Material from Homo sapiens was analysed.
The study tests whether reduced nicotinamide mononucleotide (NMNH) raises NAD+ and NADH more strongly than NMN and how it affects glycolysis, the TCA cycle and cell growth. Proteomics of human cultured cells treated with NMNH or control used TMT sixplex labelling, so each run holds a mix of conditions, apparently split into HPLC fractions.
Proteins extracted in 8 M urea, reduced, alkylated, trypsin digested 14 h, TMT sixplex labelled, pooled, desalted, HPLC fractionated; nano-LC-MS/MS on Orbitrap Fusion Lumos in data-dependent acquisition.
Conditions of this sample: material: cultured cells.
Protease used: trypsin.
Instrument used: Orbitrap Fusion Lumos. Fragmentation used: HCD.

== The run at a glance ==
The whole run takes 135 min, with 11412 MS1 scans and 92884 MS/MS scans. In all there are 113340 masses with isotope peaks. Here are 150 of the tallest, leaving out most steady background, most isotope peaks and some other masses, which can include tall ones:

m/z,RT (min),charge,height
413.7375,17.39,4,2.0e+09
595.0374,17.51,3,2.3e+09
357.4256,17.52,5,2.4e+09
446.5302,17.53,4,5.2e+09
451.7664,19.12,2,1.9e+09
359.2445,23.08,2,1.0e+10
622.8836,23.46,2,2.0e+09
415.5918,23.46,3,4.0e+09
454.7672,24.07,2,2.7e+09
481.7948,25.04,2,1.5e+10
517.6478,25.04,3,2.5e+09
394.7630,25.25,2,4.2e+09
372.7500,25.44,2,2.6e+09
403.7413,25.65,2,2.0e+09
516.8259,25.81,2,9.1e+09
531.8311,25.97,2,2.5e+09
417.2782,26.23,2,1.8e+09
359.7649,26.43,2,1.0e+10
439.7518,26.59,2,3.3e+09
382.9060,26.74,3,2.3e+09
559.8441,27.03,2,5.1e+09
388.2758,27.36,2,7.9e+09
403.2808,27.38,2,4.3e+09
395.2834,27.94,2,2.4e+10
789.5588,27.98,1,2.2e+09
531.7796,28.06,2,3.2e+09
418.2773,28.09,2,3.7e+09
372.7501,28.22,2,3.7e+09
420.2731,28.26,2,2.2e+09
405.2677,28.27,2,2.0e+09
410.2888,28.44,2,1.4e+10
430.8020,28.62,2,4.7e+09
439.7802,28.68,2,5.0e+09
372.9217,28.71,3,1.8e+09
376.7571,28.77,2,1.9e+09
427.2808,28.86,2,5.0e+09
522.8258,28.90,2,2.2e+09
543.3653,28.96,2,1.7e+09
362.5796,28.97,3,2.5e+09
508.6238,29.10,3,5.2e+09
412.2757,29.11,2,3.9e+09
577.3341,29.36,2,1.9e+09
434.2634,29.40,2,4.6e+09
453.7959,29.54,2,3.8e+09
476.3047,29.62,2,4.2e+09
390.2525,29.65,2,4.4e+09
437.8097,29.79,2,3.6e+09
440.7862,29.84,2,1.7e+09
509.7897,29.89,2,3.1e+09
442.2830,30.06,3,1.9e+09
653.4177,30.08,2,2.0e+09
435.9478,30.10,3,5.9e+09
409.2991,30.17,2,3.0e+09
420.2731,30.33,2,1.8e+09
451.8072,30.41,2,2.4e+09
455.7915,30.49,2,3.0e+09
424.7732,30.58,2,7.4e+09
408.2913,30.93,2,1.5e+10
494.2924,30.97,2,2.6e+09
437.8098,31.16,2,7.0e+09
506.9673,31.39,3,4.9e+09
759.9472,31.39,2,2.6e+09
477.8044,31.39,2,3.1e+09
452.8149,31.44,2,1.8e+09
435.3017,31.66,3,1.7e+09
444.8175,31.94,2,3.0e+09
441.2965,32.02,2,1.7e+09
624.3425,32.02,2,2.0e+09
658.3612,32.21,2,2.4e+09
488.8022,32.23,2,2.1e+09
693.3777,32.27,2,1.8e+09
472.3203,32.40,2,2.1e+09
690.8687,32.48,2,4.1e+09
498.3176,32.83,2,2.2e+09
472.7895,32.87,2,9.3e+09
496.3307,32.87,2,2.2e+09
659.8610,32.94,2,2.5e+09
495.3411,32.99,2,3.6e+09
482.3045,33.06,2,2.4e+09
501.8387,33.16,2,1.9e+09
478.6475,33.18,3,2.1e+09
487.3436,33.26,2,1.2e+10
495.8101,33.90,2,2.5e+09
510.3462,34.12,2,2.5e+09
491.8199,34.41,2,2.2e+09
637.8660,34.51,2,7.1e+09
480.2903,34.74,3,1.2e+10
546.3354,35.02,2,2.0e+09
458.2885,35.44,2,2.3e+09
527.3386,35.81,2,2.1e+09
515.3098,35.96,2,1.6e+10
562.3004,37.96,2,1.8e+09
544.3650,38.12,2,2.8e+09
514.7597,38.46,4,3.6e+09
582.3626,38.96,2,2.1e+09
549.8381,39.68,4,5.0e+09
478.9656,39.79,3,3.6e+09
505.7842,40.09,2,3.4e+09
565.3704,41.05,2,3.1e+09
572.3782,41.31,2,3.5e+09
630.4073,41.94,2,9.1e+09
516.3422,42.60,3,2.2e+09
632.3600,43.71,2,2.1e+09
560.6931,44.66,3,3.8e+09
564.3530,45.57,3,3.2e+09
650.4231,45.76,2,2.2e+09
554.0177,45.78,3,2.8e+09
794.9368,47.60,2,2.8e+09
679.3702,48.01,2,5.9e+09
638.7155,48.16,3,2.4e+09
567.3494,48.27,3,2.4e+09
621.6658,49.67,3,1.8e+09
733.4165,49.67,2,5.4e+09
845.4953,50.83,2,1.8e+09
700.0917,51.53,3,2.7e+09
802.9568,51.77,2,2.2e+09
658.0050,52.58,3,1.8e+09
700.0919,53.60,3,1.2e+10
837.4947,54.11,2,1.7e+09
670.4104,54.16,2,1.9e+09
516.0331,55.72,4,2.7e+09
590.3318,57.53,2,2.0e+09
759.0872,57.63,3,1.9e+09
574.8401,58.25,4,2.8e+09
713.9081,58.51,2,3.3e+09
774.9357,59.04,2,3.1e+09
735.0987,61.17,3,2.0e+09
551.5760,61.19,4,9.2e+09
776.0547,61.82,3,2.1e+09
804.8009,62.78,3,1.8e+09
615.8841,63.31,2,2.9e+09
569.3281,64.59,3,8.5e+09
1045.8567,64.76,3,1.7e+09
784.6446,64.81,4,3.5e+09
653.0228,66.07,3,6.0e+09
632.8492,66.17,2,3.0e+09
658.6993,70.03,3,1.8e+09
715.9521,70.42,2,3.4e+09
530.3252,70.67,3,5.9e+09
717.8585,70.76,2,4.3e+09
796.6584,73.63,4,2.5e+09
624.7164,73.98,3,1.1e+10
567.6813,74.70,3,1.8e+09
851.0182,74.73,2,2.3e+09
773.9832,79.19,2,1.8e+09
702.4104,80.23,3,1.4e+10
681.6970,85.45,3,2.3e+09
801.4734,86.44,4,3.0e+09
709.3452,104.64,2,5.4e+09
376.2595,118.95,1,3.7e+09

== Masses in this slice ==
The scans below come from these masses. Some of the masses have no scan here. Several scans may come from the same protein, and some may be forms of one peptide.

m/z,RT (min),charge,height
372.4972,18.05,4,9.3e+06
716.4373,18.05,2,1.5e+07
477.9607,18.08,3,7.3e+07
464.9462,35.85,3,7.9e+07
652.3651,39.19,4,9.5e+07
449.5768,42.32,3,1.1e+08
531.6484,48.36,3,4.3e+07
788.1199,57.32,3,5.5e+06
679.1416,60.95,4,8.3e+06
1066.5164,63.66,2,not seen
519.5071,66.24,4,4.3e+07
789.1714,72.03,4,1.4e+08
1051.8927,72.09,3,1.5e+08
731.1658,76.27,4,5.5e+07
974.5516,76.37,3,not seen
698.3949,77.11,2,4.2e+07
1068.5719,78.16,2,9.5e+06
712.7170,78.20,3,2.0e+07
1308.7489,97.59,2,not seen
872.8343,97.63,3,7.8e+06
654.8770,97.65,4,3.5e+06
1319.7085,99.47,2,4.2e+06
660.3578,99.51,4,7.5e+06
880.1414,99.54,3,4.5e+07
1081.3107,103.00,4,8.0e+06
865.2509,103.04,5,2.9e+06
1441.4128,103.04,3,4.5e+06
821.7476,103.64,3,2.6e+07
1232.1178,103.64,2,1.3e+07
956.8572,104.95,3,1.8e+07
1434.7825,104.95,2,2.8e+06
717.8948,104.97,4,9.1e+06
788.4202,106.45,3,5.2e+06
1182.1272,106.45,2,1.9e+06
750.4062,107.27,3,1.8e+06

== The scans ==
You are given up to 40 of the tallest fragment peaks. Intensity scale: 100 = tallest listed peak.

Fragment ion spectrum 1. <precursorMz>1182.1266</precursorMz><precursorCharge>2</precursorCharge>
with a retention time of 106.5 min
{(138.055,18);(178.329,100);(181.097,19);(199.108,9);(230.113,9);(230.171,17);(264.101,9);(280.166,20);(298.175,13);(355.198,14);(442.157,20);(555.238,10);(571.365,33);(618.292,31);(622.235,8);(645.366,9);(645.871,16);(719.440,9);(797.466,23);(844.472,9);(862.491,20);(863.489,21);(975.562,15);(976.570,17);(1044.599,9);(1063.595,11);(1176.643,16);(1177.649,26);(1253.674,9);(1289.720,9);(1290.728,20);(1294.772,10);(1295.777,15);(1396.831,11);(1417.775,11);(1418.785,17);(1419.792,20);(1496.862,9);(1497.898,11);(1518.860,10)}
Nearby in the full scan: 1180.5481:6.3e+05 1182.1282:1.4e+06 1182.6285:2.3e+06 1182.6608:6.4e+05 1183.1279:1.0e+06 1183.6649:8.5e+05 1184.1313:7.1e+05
What it could be:
#1 [+229.1629]-LLDFGSLSNLQVTQPTVGMN 90%
From: Small ribosomal subunit protein eS17 (RPS17, P08708)
Fragment matches:
mz,ion
264.101,y2
618.292,y6
571.365,b3
862.491,b6
975.562,b7
1176.643,b9
1289.720,b10
1417.775,b11
844.472,b6-H2O
1044.599,b8-H2O
280.166,int. PTV-H2O
298.175,int. PTV
355.198,int. PTVG
230.171,tag ion
863.489,b6 M+1
976.570,b7 M+1
1418.785,b11 M+1
1419.792,b11 M+2

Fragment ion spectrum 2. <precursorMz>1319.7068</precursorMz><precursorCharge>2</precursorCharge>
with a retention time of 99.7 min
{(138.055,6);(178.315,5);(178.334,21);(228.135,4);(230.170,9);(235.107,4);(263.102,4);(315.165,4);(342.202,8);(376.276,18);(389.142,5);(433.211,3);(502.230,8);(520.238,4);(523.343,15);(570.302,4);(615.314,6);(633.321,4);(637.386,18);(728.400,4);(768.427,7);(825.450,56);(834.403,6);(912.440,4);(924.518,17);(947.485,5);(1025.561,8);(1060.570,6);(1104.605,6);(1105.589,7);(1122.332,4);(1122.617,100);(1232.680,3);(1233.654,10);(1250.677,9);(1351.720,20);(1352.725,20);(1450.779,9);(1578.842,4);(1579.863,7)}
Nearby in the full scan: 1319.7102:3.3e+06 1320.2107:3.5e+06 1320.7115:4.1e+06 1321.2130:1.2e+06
What it could be:
#1 LLDFGSLSNLQVTQPTVGMNFK[+229.1629] 99%
From: Small ribosomal subunit protein eS17 (RPS17, P08708)
Fragment matches:
mz,ion
376.276,y1
523.343,y2
637.386,y3
768.427,y4
825.450,y5
924.518,y6
1025.561,y7
1122.617,y8
1250.677,y9
1351.720,y10
1450.779,y11
1578.842,y12
342.202,b3
633.321,b6
947.485,b9
1060.570,b10
1104.605,y8-H2O
1105.589,y8-NH3
1232.680,y9-H2O
1233.654,y9-NH3
615.314,b6-H2O
728.400,b7-H2O
228.135,int. NL
235.107,int. DF-CO
263.102,int. DF
315.165,int. LSN
433.211,int. LDFG
230.170,tag ion
1352.725,y10 M+1

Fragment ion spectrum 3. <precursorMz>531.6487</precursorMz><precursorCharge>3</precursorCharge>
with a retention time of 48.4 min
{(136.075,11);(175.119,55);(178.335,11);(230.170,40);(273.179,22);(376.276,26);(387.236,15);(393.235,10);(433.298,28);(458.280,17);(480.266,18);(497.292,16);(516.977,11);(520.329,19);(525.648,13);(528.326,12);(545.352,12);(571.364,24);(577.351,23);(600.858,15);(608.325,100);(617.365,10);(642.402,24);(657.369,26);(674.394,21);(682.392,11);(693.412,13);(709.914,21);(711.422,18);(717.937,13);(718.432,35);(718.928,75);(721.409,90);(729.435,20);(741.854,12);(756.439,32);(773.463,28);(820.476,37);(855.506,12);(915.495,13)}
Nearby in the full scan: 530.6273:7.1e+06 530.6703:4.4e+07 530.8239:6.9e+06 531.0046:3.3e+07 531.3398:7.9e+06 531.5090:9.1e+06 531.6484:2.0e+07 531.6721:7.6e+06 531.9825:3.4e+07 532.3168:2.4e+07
What it could be:
#1 [+229.1629]-YSQLVVETIRR 99%
From: Histone H1.10 (H1-10, Q92522)
Fragment matches:
mz,ion
175.119,y1
545.352,y4
273.179,y4^2+
674.394,y5
773.463,y6
387.236,y6^2+
600.858,y10^2+
393.235,b1
480.266,b2
608.325,b3
721.409,b4
820.476,b5
709.914,b10^2+
528.326,y4-NH3
657.369,y5-NH3
756.439,y6-NH3
855.506,y7-NH3
693.412,a4
525.648,prec-H2O^3+
136.075,imm(Y)
230.170,tag ion

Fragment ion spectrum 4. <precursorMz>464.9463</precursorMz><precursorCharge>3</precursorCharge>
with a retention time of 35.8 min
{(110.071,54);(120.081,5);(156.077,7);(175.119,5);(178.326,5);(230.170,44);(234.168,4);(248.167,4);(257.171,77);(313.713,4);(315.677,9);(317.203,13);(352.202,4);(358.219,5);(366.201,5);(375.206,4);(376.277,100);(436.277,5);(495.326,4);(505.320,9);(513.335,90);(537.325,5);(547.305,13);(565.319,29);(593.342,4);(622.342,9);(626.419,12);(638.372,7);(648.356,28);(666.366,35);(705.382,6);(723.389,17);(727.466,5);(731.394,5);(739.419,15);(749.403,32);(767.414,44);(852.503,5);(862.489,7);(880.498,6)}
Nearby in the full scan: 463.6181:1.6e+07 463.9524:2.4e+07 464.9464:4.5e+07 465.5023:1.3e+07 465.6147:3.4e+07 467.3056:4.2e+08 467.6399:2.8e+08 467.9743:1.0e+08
What it could be:
#1 [+229.1629]-SFTTTIHK[+229.1629] 99%
From: Mitotic spindle assembly checkpoint protein MAD2A (MAD2L1, Q13257)
Fragment matches:
mz,ion
376.277,y1
513.335,y2
257.171,y2^2+
626.419,y3
313.713,y3^2+
727.466,y4
317.203,b1
565.319,b3
666.366,b4
767.414,b5
880.498,b6
495.326,y2-H2O
547.305,b3-H2O
648.356,b4-H2O
749.403,b5-H2O
862.489,b6-H2O
436.277,a2
537.325,a3
638.372,a4
739.419,a5
852.503,a6
110.071,imm(H)
120.081,imm(F)
230.170,tag ion

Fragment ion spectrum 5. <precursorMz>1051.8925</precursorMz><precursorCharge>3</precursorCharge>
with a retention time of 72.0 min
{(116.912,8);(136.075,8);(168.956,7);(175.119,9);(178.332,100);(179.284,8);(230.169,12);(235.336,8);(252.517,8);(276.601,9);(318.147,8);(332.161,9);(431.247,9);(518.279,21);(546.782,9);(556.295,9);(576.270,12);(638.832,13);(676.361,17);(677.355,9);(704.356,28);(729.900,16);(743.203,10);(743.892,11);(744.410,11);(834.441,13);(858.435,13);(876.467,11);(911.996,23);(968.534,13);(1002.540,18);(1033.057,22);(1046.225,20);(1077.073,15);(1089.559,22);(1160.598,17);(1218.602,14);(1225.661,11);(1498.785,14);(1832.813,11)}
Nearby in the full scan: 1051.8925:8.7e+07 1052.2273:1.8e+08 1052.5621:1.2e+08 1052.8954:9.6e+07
What it could be:
#1 [+229.1629]-GGSSWPGYVRPLPPAAIESPAVAAPAYSR 90%
From: Heat shock protein beta-1 (HSPB1, P04792)
Fragment matches:
mz,ion
175.119,y1
834.441,y8
1002.540,y10
1089.559,y11
1218.602,y12
1225.661,y24^2+
431.247,b3
518.279,b4
704.356,b5
858.435,b7
638.832,b10^2+
743.892,b12^2+
876.467,b15^2+
911.996,b16^2+
968.534,b17^2+
1033.057,b18^2+
1160.598,b21^2+
576.270,y5-NH3
676.361,a5
1046.225,prec-NH3^3+
332.161,int. PAY
136.075,imm(Y)
230.169,tag ion

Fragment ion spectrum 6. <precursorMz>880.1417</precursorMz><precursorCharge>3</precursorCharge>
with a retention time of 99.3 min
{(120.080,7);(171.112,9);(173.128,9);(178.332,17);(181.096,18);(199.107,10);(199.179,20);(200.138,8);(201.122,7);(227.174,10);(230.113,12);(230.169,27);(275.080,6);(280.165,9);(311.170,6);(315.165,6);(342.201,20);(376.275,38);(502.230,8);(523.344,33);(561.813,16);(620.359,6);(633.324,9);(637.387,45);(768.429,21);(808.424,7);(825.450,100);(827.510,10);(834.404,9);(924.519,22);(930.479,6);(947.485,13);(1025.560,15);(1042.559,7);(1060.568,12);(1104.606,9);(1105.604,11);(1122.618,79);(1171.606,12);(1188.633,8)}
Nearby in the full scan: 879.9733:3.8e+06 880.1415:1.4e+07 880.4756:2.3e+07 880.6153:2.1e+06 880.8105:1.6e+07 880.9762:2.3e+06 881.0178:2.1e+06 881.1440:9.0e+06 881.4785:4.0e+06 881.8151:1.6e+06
The same neutral mass as scan 2, at another charge and at about the same time. Shared peaks include scan 2's y1, y2, y3, y4, y5, y6, y7 and y8.
What it could be:
#1 LLDFGSLSNLQVTQPTVGMNFK[+229.1629] 99%
From: Small ribosomal subunit protein eS17 (RPS17, P08708)
Fragment matches:
mz,ion
376.275,y1
523.344,y2
637.387,y3
768.429,y4
825.450,y5
924.519,y6
1025.560,y7
1122.618,y8
561.813,y8^2+
227.174,b2
342.201,b3
633.324,b6
947.485,b9
1060.568,b10
1188.633,b11
620.359,y3-NH3
808.424,y5-NH3
1104.606,y8-H2O
1042.559,b10-H2O
1171.606,b11-NH3
199.179,a2
171.112,int. PT-CO
173.128,int. SL-CO
181.096,int. PT-H2O
199.107,int. PT
201.122,int. SL
230.113,int. TQ
315.165,int. LSN
120.080,imm(F)
230.169,tag ion
1105.604,y8-H2O M+1

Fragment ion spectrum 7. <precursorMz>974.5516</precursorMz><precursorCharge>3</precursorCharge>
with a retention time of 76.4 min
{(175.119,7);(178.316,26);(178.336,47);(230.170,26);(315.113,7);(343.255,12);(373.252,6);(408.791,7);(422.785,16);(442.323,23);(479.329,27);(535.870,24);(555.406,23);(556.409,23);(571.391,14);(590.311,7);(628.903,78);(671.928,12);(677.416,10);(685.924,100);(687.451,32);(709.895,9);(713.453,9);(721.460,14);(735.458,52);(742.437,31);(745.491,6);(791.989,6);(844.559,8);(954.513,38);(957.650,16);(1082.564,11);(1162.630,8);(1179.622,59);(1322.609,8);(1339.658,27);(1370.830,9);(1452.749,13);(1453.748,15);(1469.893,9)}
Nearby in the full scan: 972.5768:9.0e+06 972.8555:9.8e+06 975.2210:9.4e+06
What it could be:
#1 [+229.1629]-K[+229.1629]GTVLLADNVIC[+57.0215]PGAPDFLAHVR 99%
From: Catechol O-methyltransferase (COMT, P21964)
Fragment matches:
mz,ion
175.119,y1
742.437,y6
954.513,y8
1082.564,y10
1179.622,y11
590.311,y11^2+
1339.658,y12
1452.749,y13
745.491,b3
373.252,b3^2+
844.559,b4
422.785,b4^2+
957.650,b5
479.329,b5^2+
535.870,b6^2+
571.391,b7^2+
628.903,b8^2+
1370.830,b9
685.924,b9^2+
1469.893,b10
735.458,b10^2+
791.989,b11^2+
1322.609,y12-NH3
677.416,b9-NH3^2+
315.113,int. C[+57.0215]PG
230.170,tag ion
1453.748,y13 M+1

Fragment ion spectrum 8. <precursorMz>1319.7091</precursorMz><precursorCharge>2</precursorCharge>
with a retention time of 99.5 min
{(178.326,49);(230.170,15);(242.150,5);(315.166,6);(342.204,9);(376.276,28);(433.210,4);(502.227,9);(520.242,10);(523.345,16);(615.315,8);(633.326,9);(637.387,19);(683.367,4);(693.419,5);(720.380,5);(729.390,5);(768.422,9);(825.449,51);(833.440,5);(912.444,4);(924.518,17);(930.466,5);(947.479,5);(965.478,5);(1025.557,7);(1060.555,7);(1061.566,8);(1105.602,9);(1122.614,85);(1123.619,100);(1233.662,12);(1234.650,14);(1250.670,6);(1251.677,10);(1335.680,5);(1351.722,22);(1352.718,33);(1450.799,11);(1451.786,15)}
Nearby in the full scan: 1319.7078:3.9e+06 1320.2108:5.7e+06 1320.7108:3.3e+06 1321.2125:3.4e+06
Same neutral mass as scan 6, in a different charge state and at about the same time. The peaks in common include that scan's y1, y2, y3, y4, y5, y6, y7 and y8.
What it could be:
#1 LLDFGSLSNLQVTQPTVGMNFK[+229.1629] 99%
From: Small ribosomal subunit protein eS17 (RPS17, P08708)
Fragment matches:
mz,ion
376.276,y1
523.345,y2
637.387,y3
768.422,y4
825.449,y5
924.518,y6
1025.557,y7
1122.614,y8
1250.670,y9
1351.722,y10
1450.799,y11
342.204,b3
633.326,b6
833.440,b8
947.479,b9
1060.555,b10
1105.602,y8-NH3
1233.662,y9-NH3
615.315,b6-H2O
930.466,b9-NH3
242.150,int. LQ
315.166,int. LSN
433.210,int. LDFG
230.170,tag ion
1061.566,b10 M+1
1123.619,y8 M+1
1352.718,y10 M+1

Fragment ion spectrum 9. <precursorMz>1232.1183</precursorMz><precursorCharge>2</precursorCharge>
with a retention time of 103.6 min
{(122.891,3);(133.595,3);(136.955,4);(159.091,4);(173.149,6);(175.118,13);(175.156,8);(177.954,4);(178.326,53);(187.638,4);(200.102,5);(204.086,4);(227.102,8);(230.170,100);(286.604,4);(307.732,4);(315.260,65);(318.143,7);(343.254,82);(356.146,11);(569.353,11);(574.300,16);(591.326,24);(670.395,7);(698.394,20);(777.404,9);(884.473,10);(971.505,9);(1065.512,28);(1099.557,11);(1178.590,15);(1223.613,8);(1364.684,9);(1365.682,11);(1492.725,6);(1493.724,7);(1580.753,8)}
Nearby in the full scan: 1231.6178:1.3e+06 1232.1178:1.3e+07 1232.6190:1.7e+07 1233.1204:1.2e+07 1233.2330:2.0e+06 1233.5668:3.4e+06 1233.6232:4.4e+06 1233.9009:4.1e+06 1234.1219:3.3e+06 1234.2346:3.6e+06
What it could be:
#1 [+229.1629]-LPEEWSQWLGGSSWPGYVR 99%
From: Heat shock protein beta-1 (HSPB1, P04792)
Fragment matches:
mz,ion
175.118,y1
591.326,y5
777.404,y6
1065.512,y10
1178.590,y11
1364.684,y12
1492.725,y13
343.254,b1
569.353,b3
698.394,b4
884.473,b5
971.505,b6
1099.557,b7
574.300,y5-NH3
315.260,a1
670.395,a4
1223.613,prec-NH3^2+
227.102,int. PE
318.143,int. PGY
356.146,int. PEE
159.091,imm(W)
230.170,tag ion
1365.682,y12 M+1
1493.724,y13 M+1

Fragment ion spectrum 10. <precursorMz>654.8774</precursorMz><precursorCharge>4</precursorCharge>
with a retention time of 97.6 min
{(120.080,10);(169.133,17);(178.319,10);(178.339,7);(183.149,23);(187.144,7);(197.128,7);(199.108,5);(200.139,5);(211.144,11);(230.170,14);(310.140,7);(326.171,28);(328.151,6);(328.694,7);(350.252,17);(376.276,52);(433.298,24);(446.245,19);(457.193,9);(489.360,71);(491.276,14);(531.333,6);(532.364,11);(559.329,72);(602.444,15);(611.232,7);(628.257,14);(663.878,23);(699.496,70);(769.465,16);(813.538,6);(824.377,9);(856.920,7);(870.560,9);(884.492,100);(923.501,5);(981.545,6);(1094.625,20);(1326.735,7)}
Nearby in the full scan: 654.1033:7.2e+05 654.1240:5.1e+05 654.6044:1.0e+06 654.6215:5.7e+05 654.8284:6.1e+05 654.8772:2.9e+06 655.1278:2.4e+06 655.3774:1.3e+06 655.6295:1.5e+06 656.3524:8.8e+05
What it could be:
#1 [+229.1629]-SELPLDPLPVPTEEGNPLLK[+229.1629] 99%
From: Neutral amino acid transporter B(0) (SLC1A5, Q15758)
Fragment matches:
mz,ion
376.276,y1
489.360,y2
602.444,y3
699.496,y4
350.252,y4^2+
813.538,y5
870.560,y6
1326.735,y10
663.878,y10^2+
446.245,b2
559.329,b3
769.465,b5
884.492,b6
981.545,b7
1094.625,b8
531.333,a3
169.133,int. PV-CO
183.149,int. LP-CO
197.128,int. PV
199.108,int. PT
211.144,int. LP
310.140,int. PTE-H2O
326.171,int. PLD
328.151,int. PTE
457.193,int. PTEE
628.257,int. PTEEGN
230.170,tag ion

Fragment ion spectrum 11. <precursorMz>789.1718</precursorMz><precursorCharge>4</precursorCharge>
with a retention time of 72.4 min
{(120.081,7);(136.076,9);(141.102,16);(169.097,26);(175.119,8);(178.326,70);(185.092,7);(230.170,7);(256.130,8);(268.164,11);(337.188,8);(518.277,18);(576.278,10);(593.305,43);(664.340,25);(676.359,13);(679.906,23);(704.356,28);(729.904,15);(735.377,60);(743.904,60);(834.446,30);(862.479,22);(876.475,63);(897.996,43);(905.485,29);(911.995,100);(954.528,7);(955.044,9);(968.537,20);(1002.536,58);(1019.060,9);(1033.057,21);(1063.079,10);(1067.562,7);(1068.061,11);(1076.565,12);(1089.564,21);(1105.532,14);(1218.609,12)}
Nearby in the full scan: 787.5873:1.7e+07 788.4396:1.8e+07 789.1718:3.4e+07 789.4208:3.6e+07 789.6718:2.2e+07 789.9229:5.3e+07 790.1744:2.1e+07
Same neutral mass as scan 5, in a different charge state and at about the same time. Shared peaks include that scan's b16^2+, b17^2+, b18^2+, y1, y8, y10, y11 and y12.
What it could be:
#1 [+229.1629]-GGSSWPGYVRPLPPAAIESPAVAAPAYSR 99%
From: Heat shock protein beta-1 (HSPB1, P04792)
Fragment matches:
mz,ion
175.119,y1
593.305,y5
664.340,y6
735.377,y7
834.446,y8
905.485,y9
1002.536,y10
1089.564,y11
1218.609,y12
518.277,b4
704.356,b5
743.904,b12^2+
876.475,b15^2+
911.995,b16^2+
968.537,b17^2+
1033.057,b18^2+
1076.565,b19^2+
576.278,y5-NH3
1067.562,b19-H2O^2+
1068.061,b19-NH3^2+
676.359,a5
141.102,int. PA-CO
169.097,int. PA
185.092,int. SP
256.130,int. SPA
268.164,int. PAV
337.188,int. PPAA
136.076,imm(Y)
230.170,tag ion

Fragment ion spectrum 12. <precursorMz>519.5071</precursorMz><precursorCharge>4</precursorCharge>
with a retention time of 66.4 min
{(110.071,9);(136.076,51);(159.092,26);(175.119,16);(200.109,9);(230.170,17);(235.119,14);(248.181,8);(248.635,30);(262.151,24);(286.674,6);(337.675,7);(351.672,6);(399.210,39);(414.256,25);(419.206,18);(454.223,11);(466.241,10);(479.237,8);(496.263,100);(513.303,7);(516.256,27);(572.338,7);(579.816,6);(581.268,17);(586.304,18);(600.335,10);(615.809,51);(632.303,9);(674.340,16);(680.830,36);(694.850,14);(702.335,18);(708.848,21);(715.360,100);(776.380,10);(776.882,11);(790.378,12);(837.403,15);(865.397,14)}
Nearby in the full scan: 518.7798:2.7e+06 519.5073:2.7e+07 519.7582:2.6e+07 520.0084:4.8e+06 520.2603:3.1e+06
What it could be:
#1 [+229.1629]-PSWDPFRDWYPHSR 99%
From: Heat shock protein beta-1 (HSPB1, P04792)
Fragment matches:
mz,ion
175.119,y1
262.151,y2
399.210,y3
200.109,y3^2+
496.263,y4
248.635,y4^2+
632.303,y9^2+
680.830,y10^2+
454.223,y10^3+
414.256,b2
600.335,b3
715.360,b4
615.809,b8^2+
708.848,b9^2+
790.378,b10^2+
479.237,y4-NH3
572.338,a3
235.119,int. PH
419.206,int. FRD
516.256,int. DPFR
702.335,int. PFRDW
865.397,int. PFRDWY
110.071,imm(H)
136.076,imm(Y)
159.092,imm(W)
230.170,tag ion

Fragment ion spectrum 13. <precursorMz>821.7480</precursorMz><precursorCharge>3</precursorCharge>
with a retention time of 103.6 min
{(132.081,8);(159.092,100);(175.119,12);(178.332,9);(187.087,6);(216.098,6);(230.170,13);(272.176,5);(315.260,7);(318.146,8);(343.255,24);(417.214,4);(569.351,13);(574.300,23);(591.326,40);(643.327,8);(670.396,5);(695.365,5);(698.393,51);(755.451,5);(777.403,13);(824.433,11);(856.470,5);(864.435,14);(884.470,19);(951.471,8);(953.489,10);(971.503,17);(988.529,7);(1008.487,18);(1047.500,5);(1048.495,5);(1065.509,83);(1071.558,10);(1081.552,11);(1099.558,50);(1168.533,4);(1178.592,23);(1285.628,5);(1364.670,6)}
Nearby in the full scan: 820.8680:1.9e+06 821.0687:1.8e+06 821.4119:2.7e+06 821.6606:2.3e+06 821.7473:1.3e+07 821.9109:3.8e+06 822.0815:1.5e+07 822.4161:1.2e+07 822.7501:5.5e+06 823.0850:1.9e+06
Same neutral mass as scan 9, at another charge and at about the same time. The peaks in common include that scan's b6, b7, y1, y5, y6, y10, y11 and y12.
What it could be:
#1 [+229.1629]-LPEEWSQWLGGSSWPGYVR 99%
From: Heat shock protein beta-1 (HSPB1, P04792)
Fragment matches:
mz,ion
175.119,y1
591.326,y5
777.403,y6
864.435,y7
951.471,y8
1008.487,y9
1065.509,y10
1178.592,y11
1364.670,y12
343.255,b1
569.351,b3
698.393,b4
884.470,b5
971.503,b6
1099.558,b7
1285.628,b8
574.300,y5-NH3
1047.500,y10-H2O
1048.495,y10-NH3
953.489,b6-H2O
1081.552,b7-H2O
315.260,a1
670.396,a4
856.470,a5
216.098,int. SQ
318.146,int. PGY
417.214,int. PGYV
159.092,imm(W)
230.170,tag ion

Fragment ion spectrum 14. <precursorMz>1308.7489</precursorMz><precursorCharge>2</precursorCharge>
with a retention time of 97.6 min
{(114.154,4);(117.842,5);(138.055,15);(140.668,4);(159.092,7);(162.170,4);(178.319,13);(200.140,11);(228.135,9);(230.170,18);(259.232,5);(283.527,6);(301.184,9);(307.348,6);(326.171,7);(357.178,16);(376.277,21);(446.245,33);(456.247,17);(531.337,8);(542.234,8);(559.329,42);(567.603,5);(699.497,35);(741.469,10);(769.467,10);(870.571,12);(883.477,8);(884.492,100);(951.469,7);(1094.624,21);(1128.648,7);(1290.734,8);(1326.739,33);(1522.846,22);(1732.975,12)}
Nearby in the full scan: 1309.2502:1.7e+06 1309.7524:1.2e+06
The same neutral mass as scan 10, in a different charge state and at about the same time. The peaks in common include that scan's b3, b5, b6, b8, y1, y4, y6 and y10.
What it could be:
#1 [+229.1629]-SELPLDPLPVPTEEGNPLLK[+229.1629] 99%
From: Neutral amino acid transporter B(0) (SLC1A5, Q15758)
Fragment matches:
mz,ion
376.277,y1
699.497,y4
870.571,y6
1128.648,y8
1326.739,y10
1522.846,y12
446.245,b2
559.329,b3
769.467,b5
884.492,b6
1094.624,b8
1290.734,b10
531.337,a3
741.469,a5
326.171,int. PLD
230.170,tag ion

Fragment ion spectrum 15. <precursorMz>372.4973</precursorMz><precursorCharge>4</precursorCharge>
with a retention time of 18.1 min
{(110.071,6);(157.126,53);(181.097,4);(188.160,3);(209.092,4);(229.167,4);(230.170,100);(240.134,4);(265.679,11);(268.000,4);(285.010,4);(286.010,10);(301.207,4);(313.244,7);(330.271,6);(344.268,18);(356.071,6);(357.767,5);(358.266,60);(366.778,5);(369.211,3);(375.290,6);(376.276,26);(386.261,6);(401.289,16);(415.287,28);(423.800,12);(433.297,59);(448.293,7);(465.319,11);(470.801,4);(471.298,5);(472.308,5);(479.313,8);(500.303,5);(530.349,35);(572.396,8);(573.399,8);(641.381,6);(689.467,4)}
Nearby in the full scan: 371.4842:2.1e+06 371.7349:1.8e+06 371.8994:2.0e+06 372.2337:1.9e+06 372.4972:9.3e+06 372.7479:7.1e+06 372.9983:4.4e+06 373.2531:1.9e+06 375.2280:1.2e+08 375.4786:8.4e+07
What it could be:
#1 [+229.1629]-KK[+229.1629]NQPGK[+229.1629] 80%
From: Histone H1.10 (H1-10, Q92522), if the peptide is right
Fragment matches:
mz,ion
376.276,y1
433.297,y2
530.349,y3
265.679,y3^2+
358.266,b1
415.287,b3^2+
479.313,b4^2+
641.381,y4-NH3
470.801,b4-NH3^2+
330.271,a1
472.308,int. K[+229.1629]N
230.170,tag ion

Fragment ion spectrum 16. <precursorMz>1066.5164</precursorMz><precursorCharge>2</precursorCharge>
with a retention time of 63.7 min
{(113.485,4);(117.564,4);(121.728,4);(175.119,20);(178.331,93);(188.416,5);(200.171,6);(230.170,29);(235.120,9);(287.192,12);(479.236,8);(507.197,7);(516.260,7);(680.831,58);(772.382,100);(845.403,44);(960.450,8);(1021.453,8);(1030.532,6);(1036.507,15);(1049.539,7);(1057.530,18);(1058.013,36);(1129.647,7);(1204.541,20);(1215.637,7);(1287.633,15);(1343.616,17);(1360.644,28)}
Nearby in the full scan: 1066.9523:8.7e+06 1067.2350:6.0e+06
Against scan 12, the neutral mass is about 57.02 Da heavier. The peaks in common include that scan's y1 and y10^2+. Moved by the same mass: that scan's b4 to 772.382 (b5 here).
What it could be:
#1 [+229.1629]-GPSWDPFRDWYPHSR 90%
From: Heat shock protein beta-1 (HSPB1, P04792)
Fragment matches:
mz,ion
175.119,y1
845.403,y6
1360.644,y10
680.831,y10^2+
287.192,b1
772.382,b5
1287.633,b9
479.236,y4-NH3
1343.616,y10-NH3
1058.013,prec-NH3^2+
235.120,int. PH
516.260,int. DPFR
230.170,tag ion

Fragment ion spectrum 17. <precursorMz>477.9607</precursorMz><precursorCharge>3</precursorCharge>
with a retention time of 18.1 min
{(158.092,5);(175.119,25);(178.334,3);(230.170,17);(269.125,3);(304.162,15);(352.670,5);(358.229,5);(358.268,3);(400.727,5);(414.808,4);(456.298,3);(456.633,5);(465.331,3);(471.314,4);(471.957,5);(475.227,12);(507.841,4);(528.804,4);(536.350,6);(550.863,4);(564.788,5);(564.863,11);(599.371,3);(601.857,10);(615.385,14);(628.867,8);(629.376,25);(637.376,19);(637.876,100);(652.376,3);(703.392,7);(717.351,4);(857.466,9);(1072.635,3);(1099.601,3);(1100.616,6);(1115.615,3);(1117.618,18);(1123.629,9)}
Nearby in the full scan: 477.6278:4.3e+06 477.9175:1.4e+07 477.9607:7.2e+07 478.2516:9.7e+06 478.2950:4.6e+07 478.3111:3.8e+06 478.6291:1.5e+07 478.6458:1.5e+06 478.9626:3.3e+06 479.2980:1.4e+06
What it could be:
#1 [+229.1629]-KK[+229.1629]LEGGGER 90%
From: Histone H1.10 (H1-10, Q92522)
Fragment matches:
mz,ion
175.119,y1
304.162,y2
475.227,y5
717.351,y7
358.268,b1
414.808,b3^2+
507.841,b5^2+
536.350,b6^2+
564.863,b7^2+
629.376,b8^2+
158.092,y1-NH3
528.804,y8-H2O^2+
471.957,prec-H2O^3+
230.170,tag ion

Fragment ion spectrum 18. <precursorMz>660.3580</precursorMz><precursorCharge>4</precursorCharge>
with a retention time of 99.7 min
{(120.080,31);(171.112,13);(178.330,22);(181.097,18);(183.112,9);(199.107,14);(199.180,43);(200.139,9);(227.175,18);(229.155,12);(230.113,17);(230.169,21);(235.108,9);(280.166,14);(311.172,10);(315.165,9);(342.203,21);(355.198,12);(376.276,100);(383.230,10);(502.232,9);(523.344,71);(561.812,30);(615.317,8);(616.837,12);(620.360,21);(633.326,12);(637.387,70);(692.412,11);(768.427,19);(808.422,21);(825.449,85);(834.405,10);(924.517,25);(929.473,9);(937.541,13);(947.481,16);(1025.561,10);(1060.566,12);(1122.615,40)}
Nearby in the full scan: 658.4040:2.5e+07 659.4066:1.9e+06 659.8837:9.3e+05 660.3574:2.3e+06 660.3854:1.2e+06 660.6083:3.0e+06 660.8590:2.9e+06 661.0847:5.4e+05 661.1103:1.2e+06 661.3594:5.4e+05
The same neutral mass as scan 6, in a different charge state and at about the same time. Shared peaks include that scan's y2, y3, y4, y5, y6, y7, y8 and y8^2+.
What it could be:
#1 LLDFGSLSNLQVTQPTVGMNFK[+229.1629] 99%
From: Small ribosomal subunit protein eS17 (RPS17, P08708)
Fragment matches:
mz,ion
376.276,y1
523.344,y2
637.387,y3
768.427,y4
825.449,y5
924.517,y6
1025.561,y7
1122.615,y8
561.812,y8^2+
227.175,b2
342.203,b3
633.326,b6
947.481,b9
1060.566,b10
620.360,y3-NH3
808.422,y5-NH3
616.837,y9-H2O^2+
615.317,b6-H2O
929.473,b9-H2O
199.180,a2
171.112,int. PT-CO
181.097,int. PT-H2O
199.107,int. PT
230.113,int. TQ
315.165,int. LSN
355.198,int. PTVG
120.080,imm(F)
230.169,tag ion

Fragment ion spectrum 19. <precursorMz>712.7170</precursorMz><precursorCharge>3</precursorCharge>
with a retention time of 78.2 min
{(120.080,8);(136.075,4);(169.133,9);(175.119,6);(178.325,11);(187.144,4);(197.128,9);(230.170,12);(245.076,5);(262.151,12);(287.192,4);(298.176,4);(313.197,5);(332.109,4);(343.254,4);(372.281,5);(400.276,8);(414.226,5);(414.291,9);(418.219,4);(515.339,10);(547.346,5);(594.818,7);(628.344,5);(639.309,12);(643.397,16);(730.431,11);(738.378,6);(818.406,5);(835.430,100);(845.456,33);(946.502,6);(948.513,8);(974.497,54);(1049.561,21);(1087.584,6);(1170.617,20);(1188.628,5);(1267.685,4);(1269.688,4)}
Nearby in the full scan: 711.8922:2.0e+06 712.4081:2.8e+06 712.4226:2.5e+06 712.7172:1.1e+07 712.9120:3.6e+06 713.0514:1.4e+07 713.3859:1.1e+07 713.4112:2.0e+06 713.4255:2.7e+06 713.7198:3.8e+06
What it could be:
#1 [+229.1629]-LATQSN[+0.9840]EITIPVTFESR 99%
From: Heat shock protein beta-1 (HSPB1, P04792)
Fragment matches:
mz,ion
175.119,y1
262.151,y2
639.309,y5
738.378,y6
835.430,y7
418.219,y7^2+
948.513,y8
1049.561,y9
343.254,b1
414.291,b2
515.339,b3
643.397,b4
730.431,b5
845.456,b6
974.497,b7
1087.584,b8
1188.628,b9
818.406,y7-NH3
1170.617,b9-H2O
946.502,a7
169.133,int. PV-CO
197.128,int. PV
245.076,int. N[+0.9840]E
298.176,int. PVT
332.109,int. SN[+0.9840]E
120.080,imm(F)
230.170,tag ion

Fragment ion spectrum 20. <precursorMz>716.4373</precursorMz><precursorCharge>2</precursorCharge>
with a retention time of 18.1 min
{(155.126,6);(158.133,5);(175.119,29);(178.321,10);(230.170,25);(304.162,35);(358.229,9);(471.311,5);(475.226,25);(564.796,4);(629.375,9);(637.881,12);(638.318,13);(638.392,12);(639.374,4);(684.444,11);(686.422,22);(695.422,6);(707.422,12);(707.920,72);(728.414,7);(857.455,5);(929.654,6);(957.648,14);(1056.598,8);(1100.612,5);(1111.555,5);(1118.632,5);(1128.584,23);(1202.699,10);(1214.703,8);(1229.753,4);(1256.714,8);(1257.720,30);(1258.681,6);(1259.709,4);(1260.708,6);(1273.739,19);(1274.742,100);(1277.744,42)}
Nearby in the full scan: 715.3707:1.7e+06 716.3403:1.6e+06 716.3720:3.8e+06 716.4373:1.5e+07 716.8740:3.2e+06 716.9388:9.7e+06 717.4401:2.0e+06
What it could be:
#1 K[+229.1629]K[+229.1629]LEGGGER 20%
#2 [+229.1629]-KK[+229.1629]LEGGGER 15%
Too few site-determining ions to place the modification firmly.
From: Histone H1.10 (H1-10, Q92522), if the peptide is right
Fragment matches, taking the likeliest candidate:
mz,ion
175.119,y1
304.162,y2
475.226,y5
957.648,b4
629.375,b8^2+
1056.598,y8-H2O
929.654,a4
707.920,prec-NH3^2+
230.170,tag ion

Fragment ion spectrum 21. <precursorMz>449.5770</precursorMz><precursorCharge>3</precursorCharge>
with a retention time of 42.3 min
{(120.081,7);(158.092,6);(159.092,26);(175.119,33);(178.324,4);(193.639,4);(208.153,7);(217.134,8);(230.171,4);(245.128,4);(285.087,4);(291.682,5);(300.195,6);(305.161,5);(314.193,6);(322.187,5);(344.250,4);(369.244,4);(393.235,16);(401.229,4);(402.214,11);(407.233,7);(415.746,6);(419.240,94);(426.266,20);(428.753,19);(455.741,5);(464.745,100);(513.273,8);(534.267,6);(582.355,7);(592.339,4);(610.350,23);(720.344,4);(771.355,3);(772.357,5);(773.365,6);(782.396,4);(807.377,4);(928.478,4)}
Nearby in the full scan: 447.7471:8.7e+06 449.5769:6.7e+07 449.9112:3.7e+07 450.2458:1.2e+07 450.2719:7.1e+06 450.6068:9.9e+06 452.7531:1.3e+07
What it could be:
#1 [+229.1629]-RGPSWDPFR 99%
From: Heat shock protein beta-1 (HSPB1, P04792)
Fragment matches:
mz,ion
175.119,y1
322.187,y2
419.240,y3
534.267,y4
720.344,y5
807.377,y6
193.639,b1^2+
314.193,b4^2+
407.233,b5^2+
928.478,b6
464.745,b6^2+
513.273,b7^2+
158.092,y1-NH3
305.161,y2-NH3
401.229,y3-H2O
402.214,y3-NH3
426.266,b2-NH3
610.350,b4-NH3
455.741,b6-H2O^2+
217.134,int. PF-CO
245.128,int. PF
120.081,imm(F)
159.092,imm(W)
230.171,tag ion

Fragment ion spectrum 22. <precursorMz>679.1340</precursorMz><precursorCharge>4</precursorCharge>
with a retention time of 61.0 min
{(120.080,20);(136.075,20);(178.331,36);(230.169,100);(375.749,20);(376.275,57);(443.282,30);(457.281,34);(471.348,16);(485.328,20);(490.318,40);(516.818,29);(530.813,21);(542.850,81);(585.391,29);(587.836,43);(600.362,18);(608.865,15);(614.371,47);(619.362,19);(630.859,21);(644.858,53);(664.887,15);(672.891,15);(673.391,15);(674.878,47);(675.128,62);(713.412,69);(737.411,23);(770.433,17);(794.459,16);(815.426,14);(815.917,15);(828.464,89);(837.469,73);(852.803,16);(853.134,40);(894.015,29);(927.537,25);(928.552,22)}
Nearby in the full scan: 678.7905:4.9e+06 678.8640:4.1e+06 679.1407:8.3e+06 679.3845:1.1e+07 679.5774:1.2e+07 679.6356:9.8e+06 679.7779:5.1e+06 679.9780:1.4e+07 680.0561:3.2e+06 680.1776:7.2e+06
What it could be:
#1 [+229.1629]-K[+229.1629]YYFNNPEDGFFK[+229.1629]K[+229.1629] 99%
From: ER membrane protein complex subunit 3 (EMC3, Q9P0I2)
Fragment matches:
mz,ion
376.275,y1
542.850,y5^2+
600.362,y6^2+
664.887,y7^2+
713.412,y8^2+
770.433,y9^2+
375.749,b2^2+
457.281,b3^2+
530.813,b4^2+
587.836,b5^2+
644.858,b6^2+
815.426,b9^2+
674.878,prec-NH3^4+
120.080,imm(F)
136.075,imm(Y)
230.169,tag ion
675.128,prec-NH3^4+ M+1

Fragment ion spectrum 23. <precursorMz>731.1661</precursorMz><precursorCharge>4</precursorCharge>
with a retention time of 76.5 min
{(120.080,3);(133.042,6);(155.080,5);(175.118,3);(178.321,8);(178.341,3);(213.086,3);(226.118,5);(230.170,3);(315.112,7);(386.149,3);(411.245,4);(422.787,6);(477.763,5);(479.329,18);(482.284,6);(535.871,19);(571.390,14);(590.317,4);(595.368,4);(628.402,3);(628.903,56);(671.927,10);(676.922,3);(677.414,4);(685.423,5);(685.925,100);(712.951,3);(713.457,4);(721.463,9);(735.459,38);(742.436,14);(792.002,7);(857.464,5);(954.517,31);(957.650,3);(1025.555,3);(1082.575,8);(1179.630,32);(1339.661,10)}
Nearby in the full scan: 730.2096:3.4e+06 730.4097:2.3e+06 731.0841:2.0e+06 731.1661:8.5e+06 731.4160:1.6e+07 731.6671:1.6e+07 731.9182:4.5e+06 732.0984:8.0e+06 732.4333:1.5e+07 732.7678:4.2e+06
The same neutral mass as scan 7, in a different charge state and at about the same time. The peaks in common include scan 7's b11^2+, y1, y6, y8, y10, y11, y11^2+ and y12.
What it could be:
#1 [+229.1629]-K[+229.1629]GTVLLADNVIC[+57.0215]PGAPDFLAHVR 99%
From: Catechol O-methyltransferase (COMT, P21964)
Fragment matches:
mz,ion
175.118,y1
411.245,y3
482.284,y4
595.368,y5
742.436,y6
857.464,y7
954.517,y8
477.763,y8^2+
1025.555,y9
1082.575,y10
1179.630,y11
590.317,y11^2+
1339.661,y12
422.787,b4^2+
957.650,b5
479.329,b5^2+
535.871,b6^2+
571.390,b7^2+
628.903,b8^2+
685.925,b9^2+
735.459,b10^2+
792.002,b11^2+
676.922,b9-H2O^2+
677.414,b9-NH3^2+
155.080,int. PG
213.086,int. PD
226.118,int. PGA
315.112,int. C[+57.0215]PG
386.149,int. C[+57.0215]PGA
120.080,imm(F)
133.042,imm(C(cam))
230.170,tag ion

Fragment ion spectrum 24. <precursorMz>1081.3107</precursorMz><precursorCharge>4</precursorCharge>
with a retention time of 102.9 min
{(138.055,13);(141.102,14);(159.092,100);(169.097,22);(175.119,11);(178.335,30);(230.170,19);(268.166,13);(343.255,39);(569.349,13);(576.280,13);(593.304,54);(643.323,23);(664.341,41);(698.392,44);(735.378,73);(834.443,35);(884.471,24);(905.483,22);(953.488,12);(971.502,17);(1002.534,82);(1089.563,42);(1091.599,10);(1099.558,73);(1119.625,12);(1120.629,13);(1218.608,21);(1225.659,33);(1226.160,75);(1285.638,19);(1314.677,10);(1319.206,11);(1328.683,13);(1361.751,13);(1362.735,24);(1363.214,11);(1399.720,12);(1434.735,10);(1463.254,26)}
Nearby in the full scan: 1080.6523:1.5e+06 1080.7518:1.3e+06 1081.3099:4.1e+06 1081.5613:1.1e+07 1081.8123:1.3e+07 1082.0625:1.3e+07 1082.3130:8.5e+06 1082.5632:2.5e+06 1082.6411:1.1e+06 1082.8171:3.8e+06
Compared with scan 11, this peptide measures about 1168.56 Da heavier. The peaks in common include scan 11's y5, y6, y7, y8, y9, y10, y11 and y12.
What it could be:
#1 [+229.1629]-LPEEWSQWLGGSSWPGYVRPLPPAAIESPAVAAPAYSR 90%
From: Heat shock protein beta-1 (HSPB1, P04792)
Fragment matches:
mz,ion
175.119,y1
593.304,y5
664.341,y6
735.378,y7
834.443,y8
905.483,y9
1002.534,y10
1089.563,y11
1218.608,y12
1225.659,y24^2+
343.255,b1
569.349,b3
698.392,b4
884.471,b5
971.502,b6
1099.558,b7
1285.638,b8
576.280,y5-NH3
1314.677,y13-NH3
953.488,b6-H2O
141.102,int. PA-CO
169.097,int. PA
268.166,int. PAV
159.092,imm(W)
230.170,tag ion
1226.160,y24^2+ M+1

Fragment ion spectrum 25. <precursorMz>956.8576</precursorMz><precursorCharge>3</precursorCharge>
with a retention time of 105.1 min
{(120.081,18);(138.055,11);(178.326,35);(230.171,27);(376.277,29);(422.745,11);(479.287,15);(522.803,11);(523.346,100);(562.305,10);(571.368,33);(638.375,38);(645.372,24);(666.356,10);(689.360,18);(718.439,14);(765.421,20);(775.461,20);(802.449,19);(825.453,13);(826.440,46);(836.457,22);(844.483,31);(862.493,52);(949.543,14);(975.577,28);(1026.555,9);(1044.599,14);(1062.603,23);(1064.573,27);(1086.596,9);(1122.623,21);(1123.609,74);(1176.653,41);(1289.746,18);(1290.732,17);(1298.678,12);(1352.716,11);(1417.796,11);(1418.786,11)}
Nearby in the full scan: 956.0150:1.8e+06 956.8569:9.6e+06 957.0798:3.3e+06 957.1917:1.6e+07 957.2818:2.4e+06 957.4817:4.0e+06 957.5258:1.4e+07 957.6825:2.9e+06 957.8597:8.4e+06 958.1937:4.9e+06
Compared with scan 1, the neutral mass is about 505.31 Da heavier. Recurring here: scan 1's b3, b6, b7, b9, b10 and b11. Moved by the same mass: scan 1's y6 to 1123.609 (y8 here).
What it could be:
#1 [+229.1629]-LLDFGSLSNLQVTQPTVGMN[+0.9840]FK[+229.1629] 99%
From: Small ribosomal subunit protein eS17 (RPS17, P08708)
Fragment matches:
mz,ion
376.277,y1
523.346,y2
638.375,y3
826.440,y5
1026.555,y7
1123.609,y8
562.305,y8^2+
1352.716,y10
571.368,b3
718.439,b4
775.461,b5
862.493,b6
975.577,b7
1062.603,b8
1176.653,b9
1289.746,b10
1417.796,b11
844.483,b6-H2O
1044.599,b8-H2O
120.081,imm(F)
230.171,tag ion

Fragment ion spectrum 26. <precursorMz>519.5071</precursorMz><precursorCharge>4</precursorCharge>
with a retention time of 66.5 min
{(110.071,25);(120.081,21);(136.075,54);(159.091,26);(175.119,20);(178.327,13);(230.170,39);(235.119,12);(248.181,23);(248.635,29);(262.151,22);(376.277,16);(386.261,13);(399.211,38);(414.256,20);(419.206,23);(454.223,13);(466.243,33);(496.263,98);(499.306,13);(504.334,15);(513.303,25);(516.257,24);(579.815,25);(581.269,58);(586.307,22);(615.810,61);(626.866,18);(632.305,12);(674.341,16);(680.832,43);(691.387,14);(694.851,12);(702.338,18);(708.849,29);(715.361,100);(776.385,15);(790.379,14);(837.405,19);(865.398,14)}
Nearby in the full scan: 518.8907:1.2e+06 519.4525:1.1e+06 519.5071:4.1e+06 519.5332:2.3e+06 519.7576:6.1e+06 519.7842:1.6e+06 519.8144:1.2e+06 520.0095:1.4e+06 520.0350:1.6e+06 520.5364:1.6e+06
Same precursor as scan 12 and at about the same time. Shared peaks include scan 12's y1, y2, y3, y4, y4^2+, y9^2+, y10^2+ and y10^3+.
What it could be:
#1 [+229.1629]-PSWDPFRDWYPHSR 99%
From: Heat shock protein beta-1 (HSPB1, P04792)
Fragment matches:
mz,ion
175.119,y1
262.151,y2
399.211,y3
496.263,y4
248.635,y4^2+
632.305,y9^2+
680.832,y10^2+
454.223,y10^3+
414.256,b2
715.361,b4
615.810,b8^2+
708.849,b9^2+
790.379,b10^2+
386.261,a2
235.119,int. PH
419.206,int. FRD
516.257,int. DPFR
702.338,int. PFRDW
865.398,int. PFRDWY
110.071,imm(H)
120.081,imm(F)
136.075,imm(Y)
159.091,imm(W)
230.170,tag ion

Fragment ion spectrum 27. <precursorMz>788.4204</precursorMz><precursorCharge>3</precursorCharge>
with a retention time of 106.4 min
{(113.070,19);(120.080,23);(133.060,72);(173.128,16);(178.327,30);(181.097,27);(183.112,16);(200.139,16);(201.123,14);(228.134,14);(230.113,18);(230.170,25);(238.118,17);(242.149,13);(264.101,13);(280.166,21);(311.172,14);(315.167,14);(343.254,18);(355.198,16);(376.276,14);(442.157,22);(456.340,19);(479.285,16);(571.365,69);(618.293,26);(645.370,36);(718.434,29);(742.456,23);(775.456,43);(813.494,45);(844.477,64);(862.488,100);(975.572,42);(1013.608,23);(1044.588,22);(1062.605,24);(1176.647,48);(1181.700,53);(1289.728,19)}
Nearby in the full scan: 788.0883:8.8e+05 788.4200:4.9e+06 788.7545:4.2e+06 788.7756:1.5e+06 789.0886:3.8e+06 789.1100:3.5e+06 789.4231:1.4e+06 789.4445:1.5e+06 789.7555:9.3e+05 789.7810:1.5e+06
Same neutral mass as scan 1, at another charge and at about the same time. Recurring here: that scan's b3, b6, b7, b9, b10, y2 and y6.
What it could be:
#1 [+229.1629]-LLDFGSLSNLQVTQPTVGMN 99%
From: Small ribosomal subunit protein eS17 (RPS17, P08708)
Fragment matches:
mz,ion
133.060,y1
264.101,y2
618.293,y6
343.254,b1
456.340,b2
571.365,b3
718.434,b4
775.456,b5
862.488,b6
975.572,b7
1062.605,b8
1176.647,b9
1289.728,b10
844.477,b6-H2O
1044.588,b8-H2O
173.128,int. SL-CO
183.112,int. SL-H2O
200.139,int. NL-CO
201.123,int. SL
228.134,int. NL
230.113,int. TQ
242.149,int. LQ
315.167,int. LSN
355.198,int. PTVG
120.080,imm(F)
230.170,tag ion

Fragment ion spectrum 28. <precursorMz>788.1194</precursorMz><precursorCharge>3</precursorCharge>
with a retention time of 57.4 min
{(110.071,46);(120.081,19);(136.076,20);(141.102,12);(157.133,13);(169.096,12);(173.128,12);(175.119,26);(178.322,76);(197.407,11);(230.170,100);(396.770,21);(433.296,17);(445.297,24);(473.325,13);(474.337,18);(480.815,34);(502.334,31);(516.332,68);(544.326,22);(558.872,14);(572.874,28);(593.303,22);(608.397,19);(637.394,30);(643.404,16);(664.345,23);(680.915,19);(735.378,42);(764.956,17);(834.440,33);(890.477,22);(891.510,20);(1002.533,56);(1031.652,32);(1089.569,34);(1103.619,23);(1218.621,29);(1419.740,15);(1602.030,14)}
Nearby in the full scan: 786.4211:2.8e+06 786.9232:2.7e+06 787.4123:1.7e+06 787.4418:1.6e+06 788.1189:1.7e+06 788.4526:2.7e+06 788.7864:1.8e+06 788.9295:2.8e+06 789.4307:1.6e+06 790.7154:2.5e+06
Relative to scan 5, the neutral mass is about 791.32 Da lighter. Shared peaks include scan 5's y1, y8, y10, y11 and y12. Shifted by that mass, divided by the ion's charge: scan 5's b15^2+ to 480.815 (b7^2+ here), b16^2+ to 516.332 (b8^2+ here), b17^2+ to 572.874 (b9^2+ here), b18^2+ to 637.394 (b10^2+ here), b21^2+ to 764.956 (b13^2+ here).
What it could be:
#1 [+229.1629]-VRPLPPAAIESPAVAAPAYSR 99%
From: Heat shock protein beta-1 (HSPB1, P04792)
Fragment matches:
mz,ion
175.119,y1
593.303,y5
664.345,y6
735.378,y7
834.440,y8
1002.533,y10
1089.569,y11
1218.621,y12
396.770,b5^2+
445.297,b6^2+
480.815,b7^2+
1031.652,b8
516.332,b8^2+
572.874,b9^2+
637.394,b10^2+
680.915,b11^2+
764.956,b13^2+
141.102,int. PA-CO
169.096,int. PA
136.076,imm(Y)
230.170,tag ion

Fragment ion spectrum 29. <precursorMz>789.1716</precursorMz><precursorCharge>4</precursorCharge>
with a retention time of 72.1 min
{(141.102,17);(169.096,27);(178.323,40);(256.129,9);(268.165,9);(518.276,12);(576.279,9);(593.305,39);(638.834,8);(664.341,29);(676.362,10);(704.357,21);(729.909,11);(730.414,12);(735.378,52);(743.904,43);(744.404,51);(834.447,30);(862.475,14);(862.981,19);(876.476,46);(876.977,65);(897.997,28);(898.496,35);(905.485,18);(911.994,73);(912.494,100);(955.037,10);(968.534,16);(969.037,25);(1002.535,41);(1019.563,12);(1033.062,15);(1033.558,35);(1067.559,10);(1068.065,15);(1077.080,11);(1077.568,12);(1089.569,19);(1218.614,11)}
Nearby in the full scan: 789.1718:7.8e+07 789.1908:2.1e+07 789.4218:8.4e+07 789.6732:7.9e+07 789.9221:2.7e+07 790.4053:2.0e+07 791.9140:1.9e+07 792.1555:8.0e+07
The same precursor as scan 11 and at about the same time. The peaks in common include that scan's y5, y6, y7, y8, y9, y10, y11 and y12.
What it could be:
#1 [+229.1629]-GGSSWPGYVRPLPPAAIESPAVAAPAYSR 99%
From: Heat shock protein beta-1 (HSPB1, P04792)
Fragment matches:
mz,ion
593.305,y5
664.341,y6
735.378,y7
834.447,y8
905.485,y9
1002.535,y10
1089.569,y11
1218.614,y12
518.276,b4
704.357,b5
638.834,b10^2+
743.904,b12^2+
876.476,b15^2+
911.994,b16^2+
968.534,b17^2+
1033.062,b18^2+
576.279,y5-NH3
1067.559,b19-H2O^2+
1068.065,b19-NH3^2+
676.362,a5
141.102,int. PA-CO
169.096,int. PA
256.129,int. SPA
268.165,int. PAV
744.404,b12^2+ M+1
876.977,b15^2+ M+1
912.494,b16^2+ M+1
969.037,b17^2+ M+1
1033.558,b18^2+ M+1

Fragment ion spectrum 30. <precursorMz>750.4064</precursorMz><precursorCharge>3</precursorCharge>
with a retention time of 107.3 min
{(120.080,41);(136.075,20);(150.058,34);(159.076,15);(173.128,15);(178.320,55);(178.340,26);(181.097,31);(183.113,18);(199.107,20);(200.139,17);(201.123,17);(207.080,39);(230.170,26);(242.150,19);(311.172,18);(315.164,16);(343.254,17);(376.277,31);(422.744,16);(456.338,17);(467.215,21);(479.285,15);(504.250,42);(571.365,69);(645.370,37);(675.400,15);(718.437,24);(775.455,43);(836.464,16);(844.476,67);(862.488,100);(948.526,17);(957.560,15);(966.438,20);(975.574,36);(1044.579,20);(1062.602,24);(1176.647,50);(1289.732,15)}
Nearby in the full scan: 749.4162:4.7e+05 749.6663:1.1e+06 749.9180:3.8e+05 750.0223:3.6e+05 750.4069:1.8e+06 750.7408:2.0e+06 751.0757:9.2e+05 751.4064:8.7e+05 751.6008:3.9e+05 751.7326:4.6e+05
Compared with scan 1, the neutral mass is about 114.04 Da lighter. Recurring here: scan 1's b3, b6, b7, b9 and b10. Moved by the same mass: that scan's y2 to 150.058 (y1 here), y6 to 504.250 (y5 here).
What it could be:
#1 [+229.1629]-LLDFGSLSNLQVTQPTVGM 99%
From: Small ribosomal subunit protein eS17 (RPS17, P08708)
Fragment matches:
mz,ion
150.058,y1
207.080,y2
504.250,y5
343.254,b1
456.338,b2
571.365,b3
718.437,b4
775.455,b5
862.488,b6
975.574,b7
1062.602,b8
1176.647,b9
1289.732,b10
844.476,b6-H2O
957.560,b7-H2O
173.128,int. SL-CO
181.097,int. PT-H2O
183.113,int. SL-H2O
199.107,int. PT
201.123,int. SL
242.150,int. LQ
315.164,int. LSN
120.080,imm(F)
230.170,tag ion

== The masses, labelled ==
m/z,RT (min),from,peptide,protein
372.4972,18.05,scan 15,[+229.1629]-KK[+229.1629]NQPGK[+229.1629] (uncertain),"H1-10, if the peptide is right"
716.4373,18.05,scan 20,K[+229.1629]K[+229.1629]LEGGGER (only a guess),"H1-10, if the peptide is right"
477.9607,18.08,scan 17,[+229.1629]-KK[+229.1629]LEGGGER,H1-10
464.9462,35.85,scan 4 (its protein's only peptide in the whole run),[+229.1629]-SFTTTIHK[+229.1629],MAD2L1 (rests on one peptide)
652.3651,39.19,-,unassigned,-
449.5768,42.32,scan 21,[+229.1629]-RGPSWDPFR,HSPB1
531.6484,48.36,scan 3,[+229.1629]-YSQLVVETIRR,H1-10
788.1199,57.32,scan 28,[+229.1629]-VRPLPPAAIESPAVAAPAYSR,HSPB1
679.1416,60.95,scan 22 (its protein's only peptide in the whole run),[+229.1629]-K[+229.1629]YYFNNPEDGFFK[+229.1629]K[+229.1629],EMC3 (rests on one peptide)
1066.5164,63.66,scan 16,[+229.1629]-GPSWDPFRDWYPHSR,HSPB1
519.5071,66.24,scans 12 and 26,[+229.1629]-PSWDPFRDWYPHSR,HSPB1
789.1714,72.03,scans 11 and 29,[+229.1629]-GGSSWPGYVRPLPPAAIESPAVAAPAYSR,HSPB1
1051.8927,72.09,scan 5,[+229.1629]-GGSSWPGYVRPLPPAAIESPAVAAPAYSR,HSPB1
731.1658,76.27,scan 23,[+229.1629]-K[+229.1629]GTVLLADNVIC[+57.0215]PGAPDFLAHVR,COMT
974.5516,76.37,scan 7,[+229.1629]-K[+229.1629]GTVLLADNVIC[+57.0215]PGAPDFLAHVR,COMT
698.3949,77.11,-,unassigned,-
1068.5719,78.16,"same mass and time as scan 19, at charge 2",[+229.1629]-LATQSN[+0.9840]EITIPVTFESR,HSPB1
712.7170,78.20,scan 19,[+229.1629]-LATQSN[+0.9840]EITIPVTFESR,HSPB1
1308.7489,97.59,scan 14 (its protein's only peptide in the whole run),[+229.1629]-SELPLDPLPVPTEEGNPLLK[+229.1629],SLC1A5 (rests on one peptide)
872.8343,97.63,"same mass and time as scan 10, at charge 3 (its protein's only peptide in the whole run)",[+229.1629]-SELPLDPLPVPTEEGNPLLK[+229.1629],SLC1A5 (rests on one peptide)
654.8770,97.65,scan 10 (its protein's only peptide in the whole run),[+229.1629]-SELPLDPLPVPTEEGNPLLK[+229.1629],SLC1A5 (rests on one peptide)
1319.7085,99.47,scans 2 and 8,LLDFGSLSNLQVTQPTVGMNFK[+229.1629],RPS17
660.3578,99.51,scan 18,LLDFGSLSNLQVTQPTVGMNFK[+229.1629],RPS17
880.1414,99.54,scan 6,LLDFGSLSNLQVTQPTVGMNFK[+229.1629],RPS17
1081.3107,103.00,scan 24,[+229.1629]-LPEEWSQWLGGSSWPGYVRPLPPAAIESPAVAAPAYSR,HSPB1
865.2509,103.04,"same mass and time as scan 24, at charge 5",[+229.1629]-LPEEWSQWLGGSSWPGYVRPLPPAAIESPAVAAPAYSR,HSPB1
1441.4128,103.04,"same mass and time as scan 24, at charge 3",[+229.1629]-LPEEWSQWLGGSSWPGYVRPLPPAAIESPAVAAPAYSR,HSPB1
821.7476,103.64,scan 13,[+229.1629]-LPEEWSQWLGGSSWPGYVR,HSPB1
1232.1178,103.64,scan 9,[+229.1629]-LPEEWSQWLGGSSWPGYVR,HSPB1
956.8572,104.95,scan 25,[+229.1629]-LLDFGSLSNLQVTQPTVGMN[+0.9840]FK[+229.1629],RPS17
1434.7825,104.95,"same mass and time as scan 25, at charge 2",[+229.1629]-LLDFGSLSNLQVTQPTVGMN[+0.9840]FK[+229.1629],RPS17
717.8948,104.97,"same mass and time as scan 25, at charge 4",[+229.1629]-LLDFGSLSNLQVTQPTVGMN[+0.9840]FK[+229.1629],RPS17
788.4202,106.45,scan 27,[+229.1629]-LLDFGSLSNLQVTQPTVGMN,RPS17
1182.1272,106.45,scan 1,[+229.1629]-LLDFGSLSNLQVTQPTVGMN,RPS17
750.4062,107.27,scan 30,[+229.1629]-LLDFGSLSNLQVTQPTVGM,RPS17

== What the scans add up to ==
- Scans 1, 2, 6, 8, 18, 25, 27 and 30: 3 peptides of Small ribosomal subunit protein eS17 (RPS17, P08708). These scans cover residues 108-129 of its 135 residues.
- Scans 3 and 17: 2 peptides of Histone H1.10 (H1-10, Q92522). These scans cover residues 48-58 and 119-127 of its 213 residues. Scans 15 and 20 may belong here too.
- Scans 5, 9, 11, 12, 13, 16, 19, 21, 24, 26, 28 and 29: 8 peptides of Heat shock protein beta-1 (HSPB1, P04792). These scans cover residues 12-27, 38-75 and 172-188 of its 205 residues.